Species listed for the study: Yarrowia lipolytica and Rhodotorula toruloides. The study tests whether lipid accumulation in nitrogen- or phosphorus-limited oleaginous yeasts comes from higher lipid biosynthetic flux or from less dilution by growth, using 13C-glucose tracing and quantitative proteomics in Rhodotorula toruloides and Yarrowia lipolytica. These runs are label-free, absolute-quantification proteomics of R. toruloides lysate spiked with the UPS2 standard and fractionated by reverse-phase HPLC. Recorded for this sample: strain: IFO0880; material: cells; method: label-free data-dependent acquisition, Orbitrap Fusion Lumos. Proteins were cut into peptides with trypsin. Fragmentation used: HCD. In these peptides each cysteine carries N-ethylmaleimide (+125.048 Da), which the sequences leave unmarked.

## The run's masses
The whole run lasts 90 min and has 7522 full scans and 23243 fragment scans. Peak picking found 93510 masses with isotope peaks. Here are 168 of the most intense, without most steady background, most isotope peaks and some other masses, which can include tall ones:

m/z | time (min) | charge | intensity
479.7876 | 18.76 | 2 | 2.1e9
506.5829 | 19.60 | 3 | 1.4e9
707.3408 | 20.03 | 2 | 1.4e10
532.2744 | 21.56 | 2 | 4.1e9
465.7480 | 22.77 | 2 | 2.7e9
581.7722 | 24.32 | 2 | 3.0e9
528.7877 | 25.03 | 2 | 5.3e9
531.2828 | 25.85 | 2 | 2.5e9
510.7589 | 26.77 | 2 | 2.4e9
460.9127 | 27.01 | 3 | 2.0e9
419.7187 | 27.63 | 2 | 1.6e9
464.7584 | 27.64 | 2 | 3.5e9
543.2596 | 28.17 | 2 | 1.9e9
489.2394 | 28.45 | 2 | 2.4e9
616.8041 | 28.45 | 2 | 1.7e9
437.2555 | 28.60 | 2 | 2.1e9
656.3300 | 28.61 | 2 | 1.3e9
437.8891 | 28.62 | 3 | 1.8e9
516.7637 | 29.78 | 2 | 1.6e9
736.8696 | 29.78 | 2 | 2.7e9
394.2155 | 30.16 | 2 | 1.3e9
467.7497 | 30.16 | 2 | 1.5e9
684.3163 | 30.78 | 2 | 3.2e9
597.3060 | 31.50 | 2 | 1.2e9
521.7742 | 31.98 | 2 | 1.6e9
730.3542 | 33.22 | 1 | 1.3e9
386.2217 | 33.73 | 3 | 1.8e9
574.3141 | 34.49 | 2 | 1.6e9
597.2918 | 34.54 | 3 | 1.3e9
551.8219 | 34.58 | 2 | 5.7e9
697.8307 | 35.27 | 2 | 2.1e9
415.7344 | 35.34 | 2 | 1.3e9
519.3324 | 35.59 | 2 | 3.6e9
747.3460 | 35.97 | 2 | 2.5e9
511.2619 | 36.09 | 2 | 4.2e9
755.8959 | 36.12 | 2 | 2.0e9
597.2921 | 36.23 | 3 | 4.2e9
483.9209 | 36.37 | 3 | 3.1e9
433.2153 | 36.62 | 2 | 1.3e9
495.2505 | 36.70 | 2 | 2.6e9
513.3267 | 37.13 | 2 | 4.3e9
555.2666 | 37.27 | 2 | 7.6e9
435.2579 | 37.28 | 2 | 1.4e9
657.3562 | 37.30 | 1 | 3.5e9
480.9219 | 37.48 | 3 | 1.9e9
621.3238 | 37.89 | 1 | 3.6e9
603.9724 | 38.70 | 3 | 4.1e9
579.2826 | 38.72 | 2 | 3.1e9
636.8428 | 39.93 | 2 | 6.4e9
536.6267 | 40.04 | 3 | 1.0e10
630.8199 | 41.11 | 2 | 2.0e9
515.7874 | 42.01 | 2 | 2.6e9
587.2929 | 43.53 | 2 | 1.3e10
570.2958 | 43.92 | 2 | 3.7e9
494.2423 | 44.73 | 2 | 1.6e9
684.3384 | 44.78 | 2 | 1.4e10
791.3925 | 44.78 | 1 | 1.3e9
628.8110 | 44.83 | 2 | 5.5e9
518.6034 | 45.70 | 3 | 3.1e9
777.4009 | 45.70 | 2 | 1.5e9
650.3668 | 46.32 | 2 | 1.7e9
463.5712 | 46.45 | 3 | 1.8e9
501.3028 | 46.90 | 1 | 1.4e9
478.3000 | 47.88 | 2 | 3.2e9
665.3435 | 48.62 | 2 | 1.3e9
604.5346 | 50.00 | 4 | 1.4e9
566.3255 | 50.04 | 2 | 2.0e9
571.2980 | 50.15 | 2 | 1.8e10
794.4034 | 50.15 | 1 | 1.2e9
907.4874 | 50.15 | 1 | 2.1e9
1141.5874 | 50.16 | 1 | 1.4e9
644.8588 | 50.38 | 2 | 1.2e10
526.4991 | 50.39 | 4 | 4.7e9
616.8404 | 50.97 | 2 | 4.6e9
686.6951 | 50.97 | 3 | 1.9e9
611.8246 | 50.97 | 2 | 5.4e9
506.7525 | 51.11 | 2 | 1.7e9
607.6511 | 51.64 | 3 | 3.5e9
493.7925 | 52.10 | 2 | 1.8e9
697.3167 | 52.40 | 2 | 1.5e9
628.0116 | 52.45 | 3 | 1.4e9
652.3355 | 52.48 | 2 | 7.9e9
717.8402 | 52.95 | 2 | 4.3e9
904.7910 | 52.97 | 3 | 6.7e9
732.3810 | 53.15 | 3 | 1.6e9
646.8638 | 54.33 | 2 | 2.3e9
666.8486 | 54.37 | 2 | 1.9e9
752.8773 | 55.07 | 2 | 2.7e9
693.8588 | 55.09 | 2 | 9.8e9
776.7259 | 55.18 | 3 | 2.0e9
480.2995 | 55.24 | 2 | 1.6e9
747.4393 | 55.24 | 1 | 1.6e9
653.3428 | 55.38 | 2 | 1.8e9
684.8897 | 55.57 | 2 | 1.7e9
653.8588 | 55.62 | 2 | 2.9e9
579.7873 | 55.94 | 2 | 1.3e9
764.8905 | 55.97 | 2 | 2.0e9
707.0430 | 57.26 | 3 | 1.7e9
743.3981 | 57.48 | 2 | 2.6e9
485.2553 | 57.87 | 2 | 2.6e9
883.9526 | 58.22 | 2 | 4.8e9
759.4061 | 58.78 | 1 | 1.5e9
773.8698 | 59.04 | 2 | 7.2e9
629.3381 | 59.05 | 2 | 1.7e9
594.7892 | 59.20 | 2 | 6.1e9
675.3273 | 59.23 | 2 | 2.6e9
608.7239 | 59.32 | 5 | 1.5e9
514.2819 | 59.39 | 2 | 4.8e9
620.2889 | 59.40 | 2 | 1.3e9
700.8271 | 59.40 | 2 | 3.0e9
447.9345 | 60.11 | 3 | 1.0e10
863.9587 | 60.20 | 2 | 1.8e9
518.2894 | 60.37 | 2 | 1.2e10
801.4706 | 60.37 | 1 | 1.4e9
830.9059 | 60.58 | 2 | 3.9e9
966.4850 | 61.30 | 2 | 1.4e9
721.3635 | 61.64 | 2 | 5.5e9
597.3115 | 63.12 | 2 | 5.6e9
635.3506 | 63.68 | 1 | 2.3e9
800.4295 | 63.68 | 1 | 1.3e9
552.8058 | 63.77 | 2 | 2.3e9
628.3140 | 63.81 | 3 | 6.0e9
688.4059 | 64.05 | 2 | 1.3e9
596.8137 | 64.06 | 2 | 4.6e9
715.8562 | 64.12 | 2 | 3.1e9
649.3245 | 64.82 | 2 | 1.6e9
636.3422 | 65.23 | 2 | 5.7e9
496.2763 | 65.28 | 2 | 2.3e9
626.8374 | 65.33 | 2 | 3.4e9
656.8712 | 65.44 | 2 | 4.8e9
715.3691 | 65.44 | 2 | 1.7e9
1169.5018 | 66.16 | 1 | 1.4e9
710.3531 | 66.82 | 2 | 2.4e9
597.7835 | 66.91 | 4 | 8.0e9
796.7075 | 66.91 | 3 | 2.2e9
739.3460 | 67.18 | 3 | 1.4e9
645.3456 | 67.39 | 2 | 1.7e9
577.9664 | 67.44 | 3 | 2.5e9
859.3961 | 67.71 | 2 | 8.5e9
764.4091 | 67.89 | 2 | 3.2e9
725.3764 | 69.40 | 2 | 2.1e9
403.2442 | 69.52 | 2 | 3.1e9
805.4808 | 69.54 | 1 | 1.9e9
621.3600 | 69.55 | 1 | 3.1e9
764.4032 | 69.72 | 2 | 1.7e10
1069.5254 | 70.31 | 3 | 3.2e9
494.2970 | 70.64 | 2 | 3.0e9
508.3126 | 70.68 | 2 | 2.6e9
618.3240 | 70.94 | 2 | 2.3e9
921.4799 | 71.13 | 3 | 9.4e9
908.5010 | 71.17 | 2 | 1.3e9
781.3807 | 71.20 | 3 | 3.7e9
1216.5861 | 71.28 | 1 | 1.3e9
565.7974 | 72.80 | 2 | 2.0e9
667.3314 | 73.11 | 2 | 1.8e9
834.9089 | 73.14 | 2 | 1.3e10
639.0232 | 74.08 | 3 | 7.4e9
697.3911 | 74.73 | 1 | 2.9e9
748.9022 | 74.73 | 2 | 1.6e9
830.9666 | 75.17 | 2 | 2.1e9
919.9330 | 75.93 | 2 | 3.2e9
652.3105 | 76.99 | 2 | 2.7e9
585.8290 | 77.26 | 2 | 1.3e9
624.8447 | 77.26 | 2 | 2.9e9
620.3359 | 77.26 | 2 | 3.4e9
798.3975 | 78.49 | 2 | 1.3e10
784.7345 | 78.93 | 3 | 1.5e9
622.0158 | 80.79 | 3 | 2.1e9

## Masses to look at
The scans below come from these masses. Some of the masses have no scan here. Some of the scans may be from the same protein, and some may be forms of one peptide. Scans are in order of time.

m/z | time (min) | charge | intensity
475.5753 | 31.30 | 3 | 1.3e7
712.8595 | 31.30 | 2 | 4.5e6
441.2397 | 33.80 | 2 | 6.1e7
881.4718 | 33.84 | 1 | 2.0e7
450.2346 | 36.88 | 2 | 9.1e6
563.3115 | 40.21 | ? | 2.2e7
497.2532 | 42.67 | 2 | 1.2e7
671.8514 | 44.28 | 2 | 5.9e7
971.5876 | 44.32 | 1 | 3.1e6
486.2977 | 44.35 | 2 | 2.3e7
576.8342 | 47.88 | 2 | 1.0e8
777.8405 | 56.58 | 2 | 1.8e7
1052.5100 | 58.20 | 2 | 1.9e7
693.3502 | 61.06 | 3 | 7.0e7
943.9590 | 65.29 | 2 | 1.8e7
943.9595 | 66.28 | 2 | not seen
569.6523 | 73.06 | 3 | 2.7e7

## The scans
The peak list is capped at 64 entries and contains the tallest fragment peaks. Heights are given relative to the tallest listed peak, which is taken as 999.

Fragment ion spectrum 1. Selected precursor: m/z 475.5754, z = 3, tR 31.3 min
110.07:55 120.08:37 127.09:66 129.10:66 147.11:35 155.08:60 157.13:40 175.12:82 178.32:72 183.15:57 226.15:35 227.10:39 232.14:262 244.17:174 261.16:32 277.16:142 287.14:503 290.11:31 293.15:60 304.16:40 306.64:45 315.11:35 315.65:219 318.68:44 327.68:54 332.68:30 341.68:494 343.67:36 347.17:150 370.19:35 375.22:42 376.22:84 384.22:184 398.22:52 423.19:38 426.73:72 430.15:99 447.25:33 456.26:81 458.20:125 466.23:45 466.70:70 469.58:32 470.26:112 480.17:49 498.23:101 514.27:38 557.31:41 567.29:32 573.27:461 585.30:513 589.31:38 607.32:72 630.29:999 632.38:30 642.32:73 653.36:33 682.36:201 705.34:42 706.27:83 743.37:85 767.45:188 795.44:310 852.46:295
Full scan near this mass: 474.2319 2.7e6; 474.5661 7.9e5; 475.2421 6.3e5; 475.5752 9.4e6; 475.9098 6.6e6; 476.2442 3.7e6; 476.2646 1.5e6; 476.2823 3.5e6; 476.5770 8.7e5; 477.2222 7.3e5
Marked peaks: 127.09 internal GP-CO; 155.08 internal GP; 157.13 a_2; 175.12 y_1; 227.10 internal EP; 232.14 y_2; 287.14 y_5^2+; 293.15 b_5^2+; 306.64 y_6-H2O^2+; 315.65 y_6^2+; 332.68 b_6-H2O^2+; 341.68 b_6^2+; 347.17 y_3; 398.22 b_7^2+; 426.73 b_8^2+; 456.26 b_4; 458.20 y_4-H2O; 469.58 precursor-H2O^3+; 498.23 internal RDEP; 557.31 a_5; 567.29 b_5-H2O; 573.27 y_5; 585.30 b_5; 630.29 y_6; 682.36 b_6; 743.37 y_7; 767.45 a_7; 795.44 b_7; 852.46 b_8
Proposed sequence: ALRDEPLGPEDGR - confident
From: Midasin (FGENESH: predicted gene_6.433, A0A0K3CGH4)

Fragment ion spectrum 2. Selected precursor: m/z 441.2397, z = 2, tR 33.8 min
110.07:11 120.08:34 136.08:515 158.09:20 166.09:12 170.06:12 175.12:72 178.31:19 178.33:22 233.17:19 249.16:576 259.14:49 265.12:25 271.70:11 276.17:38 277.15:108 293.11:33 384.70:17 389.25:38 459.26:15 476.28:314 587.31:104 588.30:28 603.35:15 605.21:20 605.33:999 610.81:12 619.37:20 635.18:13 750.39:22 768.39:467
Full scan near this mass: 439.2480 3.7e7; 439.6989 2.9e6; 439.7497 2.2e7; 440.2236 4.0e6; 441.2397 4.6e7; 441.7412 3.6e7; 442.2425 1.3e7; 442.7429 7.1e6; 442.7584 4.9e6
Marked peaks: 136.08 Imm-Y; 158.09 y_1-NH3; 175.12 y_1; 249.16 a_2; 265.12 internal YE-CO; 276.17 y_2; 277.15 b_2; 293.11 internal YE; 384.70 y_6^2+; 389.25 y_3; 459.26 y_4-NH3; 476.28 y_4; 587.31 y_5-H2O; 588.30 b_5-H2O; 605.33 y_5; 768.39 y_6
Proposed sequence: LYESLTR - confident
From: Midasin (FGENESH: predicted gene_6.433, A0A0K3CGH4)

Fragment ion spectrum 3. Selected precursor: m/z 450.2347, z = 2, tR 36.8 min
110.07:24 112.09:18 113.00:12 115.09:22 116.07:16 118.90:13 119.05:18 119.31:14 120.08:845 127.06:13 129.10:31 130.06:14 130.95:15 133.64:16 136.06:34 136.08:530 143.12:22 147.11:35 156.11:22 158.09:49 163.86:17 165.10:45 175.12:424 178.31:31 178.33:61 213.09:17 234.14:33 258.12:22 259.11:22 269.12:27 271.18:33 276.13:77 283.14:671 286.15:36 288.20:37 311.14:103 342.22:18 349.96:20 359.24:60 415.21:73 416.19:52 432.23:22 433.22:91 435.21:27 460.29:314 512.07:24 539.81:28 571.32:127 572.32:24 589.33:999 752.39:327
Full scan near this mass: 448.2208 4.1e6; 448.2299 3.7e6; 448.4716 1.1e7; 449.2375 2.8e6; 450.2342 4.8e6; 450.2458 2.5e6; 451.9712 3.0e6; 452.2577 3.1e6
Marked peaks: 112.09 Imm-R-NH3; 120.08 Imm-F; 136.08 Imm-Y; 158.09 y_1-NH3; 175.12 y_1; 271.18 y_2-NH3; 283.14 a_2; 288.20 y_2; 311.14 b_2; 359.24 y_3; 460.29 y_4; 571.32 y_5-H2O; 589.33 y_5; 752.39 y_6
Proposed sequence: FYETAIR - probable
From: Midasin (FGENESH: predicted gene_6.433, A0A0K3CGH4)

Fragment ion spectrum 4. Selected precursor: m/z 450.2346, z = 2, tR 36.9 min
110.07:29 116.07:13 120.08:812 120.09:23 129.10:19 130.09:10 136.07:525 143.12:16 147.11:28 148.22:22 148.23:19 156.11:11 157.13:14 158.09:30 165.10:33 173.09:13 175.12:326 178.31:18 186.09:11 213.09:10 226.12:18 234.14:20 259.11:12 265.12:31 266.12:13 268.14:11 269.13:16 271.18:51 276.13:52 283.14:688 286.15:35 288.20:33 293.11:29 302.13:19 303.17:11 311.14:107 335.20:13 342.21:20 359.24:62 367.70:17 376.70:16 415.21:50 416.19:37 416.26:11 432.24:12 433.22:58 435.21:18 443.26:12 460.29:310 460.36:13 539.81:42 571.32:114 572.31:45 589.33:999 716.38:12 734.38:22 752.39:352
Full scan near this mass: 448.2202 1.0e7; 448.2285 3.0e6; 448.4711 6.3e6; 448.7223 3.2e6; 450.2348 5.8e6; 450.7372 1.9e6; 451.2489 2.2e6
The same precursor as scan 3 and at about the same time. The peaks in common include scan 3's b_2, y_1, y_2, y_3, y_4, y_5 and y_6.
Marked peaks: 120.08 Imm-F; 136.07 Imm-Y; 158.09 y_1-NH3; 173.09 internal TA; 175.12 y_1; 265.12 internal YE-CO; 271.18 y_2-NH3; 283.14 a_2; 288.20 y_2; 293.11 internal YE; 302.13 internal ETA; 311.14 b_2; 342.21 y_3-NH3; 359.24 y_3; 367.70 y_6-H2O^2+; 376.70 y_6^2+; 443.26 y_4-NH3; 460.29 y_4; 571.32 y_5-H2O; 589.33 y_5; 734.38 y_6-H2O; 752.39 y_6
Proposed sequence: FYETAIR - probable
From: Midasin (FGENESH: predicted gene_6.433, A0A0K3CGH4)

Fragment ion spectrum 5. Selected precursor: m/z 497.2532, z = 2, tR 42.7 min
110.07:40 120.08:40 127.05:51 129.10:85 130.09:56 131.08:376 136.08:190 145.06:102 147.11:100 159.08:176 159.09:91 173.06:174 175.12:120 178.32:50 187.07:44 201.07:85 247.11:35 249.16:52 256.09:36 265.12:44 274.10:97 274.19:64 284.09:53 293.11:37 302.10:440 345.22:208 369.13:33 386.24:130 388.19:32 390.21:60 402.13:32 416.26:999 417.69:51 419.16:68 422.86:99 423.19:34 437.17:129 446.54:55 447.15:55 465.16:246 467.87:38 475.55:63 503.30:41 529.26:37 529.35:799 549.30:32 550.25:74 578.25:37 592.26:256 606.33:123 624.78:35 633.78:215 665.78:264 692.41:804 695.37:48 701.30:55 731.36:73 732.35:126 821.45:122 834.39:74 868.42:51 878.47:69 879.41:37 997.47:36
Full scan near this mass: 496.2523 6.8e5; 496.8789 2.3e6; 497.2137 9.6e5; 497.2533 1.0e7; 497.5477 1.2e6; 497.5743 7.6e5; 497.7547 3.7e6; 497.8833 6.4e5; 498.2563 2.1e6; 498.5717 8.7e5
Marked peaks: 136.08 Imm-Y; 145.06 a_2; 159.08 internal GE-CO; 173.06 b_2; 175.12 y_1; 187.07 internal GE; 265.12 internal EY-CO; 274.10 a_3; 274.19 y_2; 284.09 b_3-H2O; 293.11 internal EY; 302.10 b_3; 345.22 y_3; 416.26 y_4; 437.17 a_4; 447.15 b_4-H2O; 465.16 b_4; 529.35 y_5; 550.25 a_5; 578.25 b_5; 692.41 y_6; 821.45 y_7; 878.47 y_8
Proposed sequence: N[Deamidated]GEYIAAVR - confident
From: Midasin (FGENESH: predicted gene_6.433, A0A0K3CGH4)

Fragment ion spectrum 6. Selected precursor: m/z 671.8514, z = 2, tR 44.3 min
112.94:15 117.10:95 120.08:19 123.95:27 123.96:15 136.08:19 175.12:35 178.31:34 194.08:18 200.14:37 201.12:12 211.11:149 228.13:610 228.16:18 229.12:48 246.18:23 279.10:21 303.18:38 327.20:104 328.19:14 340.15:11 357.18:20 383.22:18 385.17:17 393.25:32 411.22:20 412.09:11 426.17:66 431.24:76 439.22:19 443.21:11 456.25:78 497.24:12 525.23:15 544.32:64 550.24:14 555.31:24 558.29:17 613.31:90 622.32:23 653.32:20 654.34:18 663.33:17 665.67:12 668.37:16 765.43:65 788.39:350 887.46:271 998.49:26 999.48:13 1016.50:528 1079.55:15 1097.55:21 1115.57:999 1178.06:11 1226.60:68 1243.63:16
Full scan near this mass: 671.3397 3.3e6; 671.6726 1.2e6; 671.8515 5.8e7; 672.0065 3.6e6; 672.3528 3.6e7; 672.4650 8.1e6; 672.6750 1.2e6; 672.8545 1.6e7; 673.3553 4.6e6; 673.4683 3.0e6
Marked peaks: 175.12 y_1; 200.14 a_2; 201.12 internal VE-CO; 211.11 b_2-NH3; 228.13 b_2; 229.12 internal VE; 303.18 y_2; 327.20 b_3; 328.19 internal VEV; 357.18 internal QVE; 431.24 y_3; 439.22 b_4-NH3; 443.21 internal VEVD; 456.25 b_4; 544.32 y_4; 555.31 b_5; 558.29 y_9^2+; 613.31 y_10-H2O^2+; 622.32 y_10^2+; 663.33 precursor-NH3^2+; 788.39 y_6; 887.46 y_7; 998.49 y_8-H2O; 999.48 y_8-NH3; 1016.50 y_8; 1097.55 y_9-H2O; 1115.57 y_9; 1226.60 y_10-NH3; 1243.63 y_10
Proposed sequence: VQVEVDELQQR - confident
From: Midasin (FGENESH: predicted gene_6.433, A0A0K3CGH4)

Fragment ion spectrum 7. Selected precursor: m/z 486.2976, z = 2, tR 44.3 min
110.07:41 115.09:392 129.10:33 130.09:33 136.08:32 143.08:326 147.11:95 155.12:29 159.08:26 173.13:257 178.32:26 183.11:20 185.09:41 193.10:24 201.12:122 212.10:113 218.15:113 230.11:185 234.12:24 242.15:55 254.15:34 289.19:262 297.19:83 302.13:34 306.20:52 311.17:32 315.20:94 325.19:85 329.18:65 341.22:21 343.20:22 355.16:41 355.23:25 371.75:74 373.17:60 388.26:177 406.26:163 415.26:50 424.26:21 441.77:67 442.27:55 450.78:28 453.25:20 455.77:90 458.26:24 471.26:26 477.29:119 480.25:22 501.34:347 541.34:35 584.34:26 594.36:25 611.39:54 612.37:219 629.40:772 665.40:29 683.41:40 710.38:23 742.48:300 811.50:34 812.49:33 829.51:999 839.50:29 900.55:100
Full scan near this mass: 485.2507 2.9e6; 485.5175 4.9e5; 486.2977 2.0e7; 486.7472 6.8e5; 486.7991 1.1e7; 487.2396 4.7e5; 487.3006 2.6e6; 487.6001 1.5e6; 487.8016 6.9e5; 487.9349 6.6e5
Marked peaks: 115.09 a_2; 129.10 y_1-H2O; 130.09 y_1-NH3; 143.08 b_2; 147.11 y_1; 159.08 internal AS; 201.12 y_2-NH3; 212.10 b_3-H2O; 218.15 y_2; 230.11 b_3; 242.15 internal LQ; 289.19 y_3; 311.17 internal SLQ-H2O; 315.20 y_6^2+; 325.19 b_4-H2O; 329.18 internal SLQ; 341.22 internal QLV; 343.20 b_4; 355.23 internal LQL; 371.75 y_7^2+; 388.26 y_4; 406.26 y_8-H2O^2+; 415.26 y_8^2+; 441.77 y_9-H2O^2+; 442.27 y_9-NH3^2+; 450.78 y_9^2+; 453.25 b_5-H2O; 471.26 b_5; 477.29 precursor-H2O^2+; 501.34 y_5; 584.34 b_6; 612.37 y_6-NH3; 629.40 y_6; 665.40 b_7-H2O; 683.41 b_7; 742.48 y_7; 811.50 y_8-H2O; 812.49 y_8-NH3; 829.51 y_8; 900.55 y_9
Proposed sequence: AASLQLVAAK - confident
From: Midasin (FGENESH: predicted gene_6.433, A0A0K3CGH4)

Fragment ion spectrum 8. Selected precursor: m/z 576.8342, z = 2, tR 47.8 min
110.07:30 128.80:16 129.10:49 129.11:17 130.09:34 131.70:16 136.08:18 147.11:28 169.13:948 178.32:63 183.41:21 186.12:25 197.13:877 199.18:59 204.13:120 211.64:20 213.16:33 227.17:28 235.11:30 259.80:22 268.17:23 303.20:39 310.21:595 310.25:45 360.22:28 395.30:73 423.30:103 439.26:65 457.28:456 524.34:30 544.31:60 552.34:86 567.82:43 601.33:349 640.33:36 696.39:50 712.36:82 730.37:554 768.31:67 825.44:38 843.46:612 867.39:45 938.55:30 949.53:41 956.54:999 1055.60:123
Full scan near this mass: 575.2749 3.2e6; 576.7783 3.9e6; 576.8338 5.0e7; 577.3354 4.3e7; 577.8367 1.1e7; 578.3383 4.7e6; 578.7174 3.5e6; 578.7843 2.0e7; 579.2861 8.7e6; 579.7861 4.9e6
Marked peaks: 129.10 y_1-H2O; 130.09 y_1-NH3; 147.11 y_1; 169.13 a_2; 186.12 y_2-H2O; 197.13 b_2; 199.18 internal LL-CO; 204.13 y_2; 213.16 internal VL; 227.17 internal LL; 303.20 y_3; 310.21 b_3; 360.22 y_4; 395.30 a_4; 423.30 b_4; 457.28 y_5; 544.31 y_6; 552.34 b_5; 601.33 y_7; 696.39 b_7; 712.36 y_8-H2O; 730.37 y_8; 825.44 y_9-H2O; 843.46 y_9; 949.53 b_10; 956.54 y_10; 1055.60 y_11
Proposed sequence: PVLLEGSPGVGK - confident
From: Midasin (FGENESH: predicted gene_6.433, A0A0K3CGH4)

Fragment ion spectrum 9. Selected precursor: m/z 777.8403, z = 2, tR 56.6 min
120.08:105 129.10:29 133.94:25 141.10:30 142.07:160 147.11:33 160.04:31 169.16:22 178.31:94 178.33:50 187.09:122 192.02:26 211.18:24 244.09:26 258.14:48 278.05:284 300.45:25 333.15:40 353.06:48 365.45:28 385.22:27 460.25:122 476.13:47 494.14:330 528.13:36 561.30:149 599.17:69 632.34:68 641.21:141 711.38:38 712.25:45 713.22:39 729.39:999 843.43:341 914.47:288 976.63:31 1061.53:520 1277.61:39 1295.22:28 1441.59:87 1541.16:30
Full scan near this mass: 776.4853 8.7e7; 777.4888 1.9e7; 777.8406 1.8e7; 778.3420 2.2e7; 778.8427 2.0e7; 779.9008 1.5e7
Marked peaks: -
Proposed sequence: unknown

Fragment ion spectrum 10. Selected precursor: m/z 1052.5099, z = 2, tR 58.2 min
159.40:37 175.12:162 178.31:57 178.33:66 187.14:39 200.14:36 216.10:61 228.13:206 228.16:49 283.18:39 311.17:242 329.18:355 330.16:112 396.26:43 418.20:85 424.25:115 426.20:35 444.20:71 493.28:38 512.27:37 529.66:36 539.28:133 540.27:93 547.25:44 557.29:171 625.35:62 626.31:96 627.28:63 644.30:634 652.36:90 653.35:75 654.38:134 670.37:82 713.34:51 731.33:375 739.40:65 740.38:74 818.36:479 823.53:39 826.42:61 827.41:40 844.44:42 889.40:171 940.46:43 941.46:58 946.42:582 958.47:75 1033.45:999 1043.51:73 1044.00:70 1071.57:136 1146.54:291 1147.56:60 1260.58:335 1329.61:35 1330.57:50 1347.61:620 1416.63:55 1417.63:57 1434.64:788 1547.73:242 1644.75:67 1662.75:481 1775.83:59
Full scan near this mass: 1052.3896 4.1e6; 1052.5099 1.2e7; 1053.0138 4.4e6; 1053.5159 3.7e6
Marked peaks: 175.12 y_1; 200.14 a_2; 216.10 internal NT; 228.13 b_2; 311.17 b_3-H2O; 329.18 b_3; 330.16 internal TID; 418.20 y_3; 424.25 b_4-H2O; 444.20 internal NTID; 539.28 b_5-H2O; 540.27 b_5-NH3; 547.25 y_4; 557.29 b_5; 627.28 y_5-NH3; 644.30 y_5; 652.36 b_6-H2O; 653.35 b_6-NH3; 670.37 b_6; 731.33 y_6; 739.40 b_7-H2O; 740.38 b_7-NH3; 818.36 y_7; 826.42 b_8-H2O; 827.41 b_8-NH3; 844.44 b_8; 889.40 y_8; 941.46 b_9-NH3; 946.42 y_9; 958.47 b_9; 1033.45 y_10; 1043.51 precursor-H2O^2+; 1044.00 precursor-NH3^2+; 1071.57 b_10; 1146.54 y_11; 1260.58 y_12; 1329.61 y_13-H2O; 1330.57 y_13-NH3; 1347.61 y_13; 1416.63 y_14-H2O; 1417.63 y_14-NH3; 1434.64 y_14; 1547.73 y_15; 1644.75 y_16-H2O; 1662.75 y_16; 1775.83 y_17
Proposed sequence: LNTIDLSSNLSGASSPEQDR - confident
From: Oxidoreductase (FGENESH: predicted gene_3.359, A0A0K3CBN1)

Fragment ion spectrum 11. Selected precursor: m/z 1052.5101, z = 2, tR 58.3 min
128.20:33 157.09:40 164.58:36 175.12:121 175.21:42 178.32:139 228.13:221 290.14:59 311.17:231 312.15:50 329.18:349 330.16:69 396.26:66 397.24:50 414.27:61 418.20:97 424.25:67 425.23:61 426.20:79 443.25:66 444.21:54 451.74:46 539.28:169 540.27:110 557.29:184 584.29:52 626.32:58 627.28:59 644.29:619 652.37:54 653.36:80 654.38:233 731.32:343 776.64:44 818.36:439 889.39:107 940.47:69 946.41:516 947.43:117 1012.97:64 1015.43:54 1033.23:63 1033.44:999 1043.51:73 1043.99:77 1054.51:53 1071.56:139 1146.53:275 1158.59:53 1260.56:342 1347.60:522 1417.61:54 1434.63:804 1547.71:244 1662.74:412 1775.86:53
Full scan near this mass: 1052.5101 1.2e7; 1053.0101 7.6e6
The same precursor as scan 10 and at about the same time. Recurring here: that scan's y_9, y_10, y_11, y_12, y_13, y_14, y_15 and y_16.
Marked peaks: 175.12 y_1; 228.13 b_2; 290.14 y_2; 311.17 b_3-H2O; 312.15 b_3-NH3; 329.18 b_3; 330.16 internal TID; 418.20 y_3; 424.25 b_4-H2O; 425.23 b_4-NH3; 443.25 internal TIDL; 444.21 internal NTID; 539.28 b_5-H2O; 557.29 b_5; 644.29 y_5; 652.37 b_6-H2O; 731.32 y_6; 818.36 y_7; 889.39 y_8; 940.47 b_9-H2O; 946.41 y_9; 1015.43 y_10-H2O; 1033.44 y_10; 1043.99 precursor-NH3^2+; 1071.56 b_10; 1146.53 y_11; 1158.59 b_11; 1260.56 y_12; 1347.60 y_13; 1417.61 y_14-NH3; 1434.63 y_14; 1547.71 y_15; 1662.74 y_16
Proposed sequence: LNTIDLSSNLSGASSPEQDR - confident
From: Oxidoreductase (FGENESH: predicted gene_3.359, A0A0K3CBN1)

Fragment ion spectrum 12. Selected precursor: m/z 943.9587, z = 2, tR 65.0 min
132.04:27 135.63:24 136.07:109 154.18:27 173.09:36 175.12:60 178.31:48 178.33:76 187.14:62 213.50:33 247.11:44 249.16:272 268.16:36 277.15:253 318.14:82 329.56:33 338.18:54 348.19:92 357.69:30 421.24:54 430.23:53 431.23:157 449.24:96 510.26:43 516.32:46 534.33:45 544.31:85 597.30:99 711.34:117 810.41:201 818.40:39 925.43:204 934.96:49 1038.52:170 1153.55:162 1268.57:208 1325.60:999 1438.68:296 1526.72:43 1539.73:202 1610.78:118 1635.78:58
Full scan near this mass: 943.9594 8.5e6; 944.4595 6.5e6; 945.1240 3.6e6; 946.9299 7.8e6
Marked peaks: 136.07 Imm-Y; 173.09 internal AT; 175.12 y_1; 249.16 a_2; 277.15 b_2; 338.18 y_2; 348.19 b_3; 421.24 a_4; 431.23 b_4-H2O; 449.24 b_4; 510.26 y_4; 544.31 b_5-H2O; 597.30 y_5; 711.34 y_6; 810.41 y_7; 925.43 y_8; 934.96 precursor-H2O^2+; 1038.52 y_9; 1153.55 y_10; 1268.57 y_11; 1325.60 y_12; 1438.68 y_13; 1539.73 y_14; 1610.78 y_15
Proposed sequence: LYATLGDDLDVNSTAYR - confident
From: Midasin (FGENESH: predicted gene_6.433, A0A0K3CGH4)

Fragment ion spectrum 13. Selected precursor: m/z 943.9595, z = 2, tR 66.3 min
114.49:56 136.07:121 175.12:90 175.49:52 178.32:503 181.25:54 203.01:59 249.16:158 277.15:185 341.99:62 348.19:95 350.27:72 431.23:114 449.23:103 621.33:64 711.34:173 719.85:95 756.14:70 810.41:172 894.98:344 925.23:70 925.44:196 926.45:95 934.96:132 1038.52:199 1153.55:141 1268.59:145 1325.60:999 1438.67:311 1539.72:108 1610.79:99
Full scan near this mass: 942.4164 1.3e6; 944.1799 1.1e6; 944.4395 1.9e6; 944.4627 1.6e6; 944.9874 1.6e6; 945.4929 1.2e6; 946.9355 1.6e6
The same precursor as scan 12. The peaks in common include scan 12's y_8, y_9, y_10, y_11, y_12, y_13, y_14 and y_15.
Marked peaks: 136.07 Imm-Y; 175.12 y_1; 249.16 a_2; 277.15 b_2; 348.19 b_3; 431.23 b_4-H2O; 449.23 b_4; 711.34 y_6; 719.85 y_13^2+; 810.41 y_7; 925.44 y_8; 934.96 precursor-H2O^2+; 1038.52 y_9; 1153.55 y_10; 1268.59 y_11; 1325.60 y_12; 1438.67 y_13; 1539.72 y_14; 1610.79 y_15
Proposed sequence: LYATLGDDLDVNSTAYR - confident
From: Midasin (FGENESH: predicted gene_6.433, A0A0K3CGH4)

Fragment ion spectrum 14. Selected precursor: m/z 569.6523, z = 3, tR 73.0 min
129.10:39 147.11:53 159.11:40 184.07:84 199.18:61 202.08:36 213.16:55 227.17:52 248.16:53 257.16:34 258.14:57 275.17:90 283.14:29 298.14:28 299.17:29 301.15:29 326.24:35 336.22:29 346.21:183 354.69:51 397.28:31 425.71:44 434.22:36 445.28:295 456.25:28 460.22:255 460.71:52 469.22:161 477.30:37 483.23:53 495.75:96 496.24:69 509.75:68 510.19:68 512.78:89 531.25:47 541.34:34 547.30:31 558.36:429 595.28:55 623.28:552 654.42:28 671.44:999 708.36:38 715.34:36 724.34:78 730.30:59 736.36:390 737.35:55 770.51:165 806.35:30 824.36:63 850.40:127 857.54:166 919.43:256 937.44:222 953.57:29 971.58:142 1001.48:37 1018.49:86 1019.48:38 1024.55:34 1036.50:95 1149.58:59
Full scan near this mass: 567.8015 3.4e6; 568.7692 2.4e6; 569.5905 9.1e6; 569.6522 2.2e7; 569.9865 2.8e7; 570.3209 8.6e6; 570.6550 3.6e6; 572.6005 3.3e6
Marked peaks: 129.10 y_1-H2O; 147.11 y_1; 184.07 internal NS-H2O; 199.18 internal LI-CO; 202.08 internal NS; 213.16 internal VL; 227.17 internal LI; 257.16 y_2-H2O; 258.14 y_2-NH3; 275.17 y_2; 283.14 internal NSV-H2O; 299.17 internal VAQ; 301.15 internal NSV; 326.24 internal VLI; 336.22 y_6^2+; 346.21 y_3; 397.28 internal LIVA; 425.71 b_8^2+; 445.28 y_4; 456.25 internal DLIN; 460.22 b_9-H2O^2+; 460.71 b_9-NH3^2+; 469.22 b_9^2+; 477.30 y_9-H2O^2+; 509.75 b_10-H2O^2+; 510.19 b_5; 541.34 y_5-NH3; 558.36 y_5; 595.28 a_6; 623.28 b_6; 654.42 y_6-NH3; 671.44 y_6; 708.36 a_7; 736.36 b_7; 770.51 y_7; 850.40 b_8; 857.54 y_8; 919.43 b_9-H2O; 937.44 b_9; 953.57 y_9-H2O; 971.58 y_9; 1018.49 b_10-H2O; 1019.48 b_10-NH3; 1036.50 b_10; 1149.58 b_11
Proposed sequence: AAHDDLINSVLIVAQK - confident
From: Midasin (FGENESH: predicted gene_6.433, A0A0K3CGH4)

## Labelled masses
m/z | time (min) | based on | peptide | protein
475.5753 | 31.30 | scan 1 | ALRDEPLGPEDGR | Midasin (A0A0K3CGH4)
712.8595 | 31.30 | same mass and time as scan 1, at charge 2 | ALRDEPLGPEDGR | Midasin (A0A0K3CGH4)
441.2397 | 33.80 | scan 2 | LYESLTR | Midasin (A0A0K3CGH4)
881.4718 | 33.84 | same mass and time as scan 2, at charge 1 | LYESLTR | Midasin (A0A0K3CGH4)
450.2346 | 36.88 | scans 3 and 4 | FYETAIR | Midasin (A0A0K3CGH4)
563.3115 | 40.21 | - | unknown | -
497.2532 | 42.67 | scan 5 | N[Deamidated]GEYIAAVR | Midasin (A0A0K3CGH4)
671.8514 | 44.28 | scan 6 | VQVEVDELQQR | Midasin (A0A0K3CGH4)
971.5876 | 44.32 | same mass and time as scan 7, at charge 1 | AASLQLVAAK | Midasin (A0A0K3CGH4)
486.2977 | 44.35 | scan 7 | AASLQLVAAK | Midasin (A0A0K3CGH4)
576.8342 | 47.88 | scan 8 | PVLLEGSPGVGK | Midasin (A0A0K3CGH4)
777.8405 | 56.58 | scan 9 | unknown | -
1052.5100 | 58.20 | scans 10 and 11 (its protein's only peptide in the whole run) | LNTIDLSSNLSGASSPEQDR | Oxidoreductase (A0A0K3CBN1) (rests on one peptide)
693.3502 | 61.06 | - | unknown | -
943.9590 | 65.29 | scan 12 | LYATLGDDLDVNSTAYR | Midasin (A0A0K3CGH4)
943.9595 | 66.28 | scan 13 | LYATLGDDLDVNSTAYR | Midasin (A0A0K3CGH4)
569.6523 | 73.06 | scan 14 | AAHDDLINSVLIVAQK | Midasin (A0A0K3CGH4)

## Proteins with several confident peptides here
- Scans 1, 2, 3, 4, 5, 6, 7, 8, 12, 13 and 14: 9 peptides of Midasin (FGENESH: predicted gene_6.433, A0A0K3CGH4). These scans cover residues 981-989, 2031-2042, 3103-3112, 3258-3268, 3570-3586, 3736-3742, 3984-3996, 4293-4308 and 5050-5056 of its 5355 residues.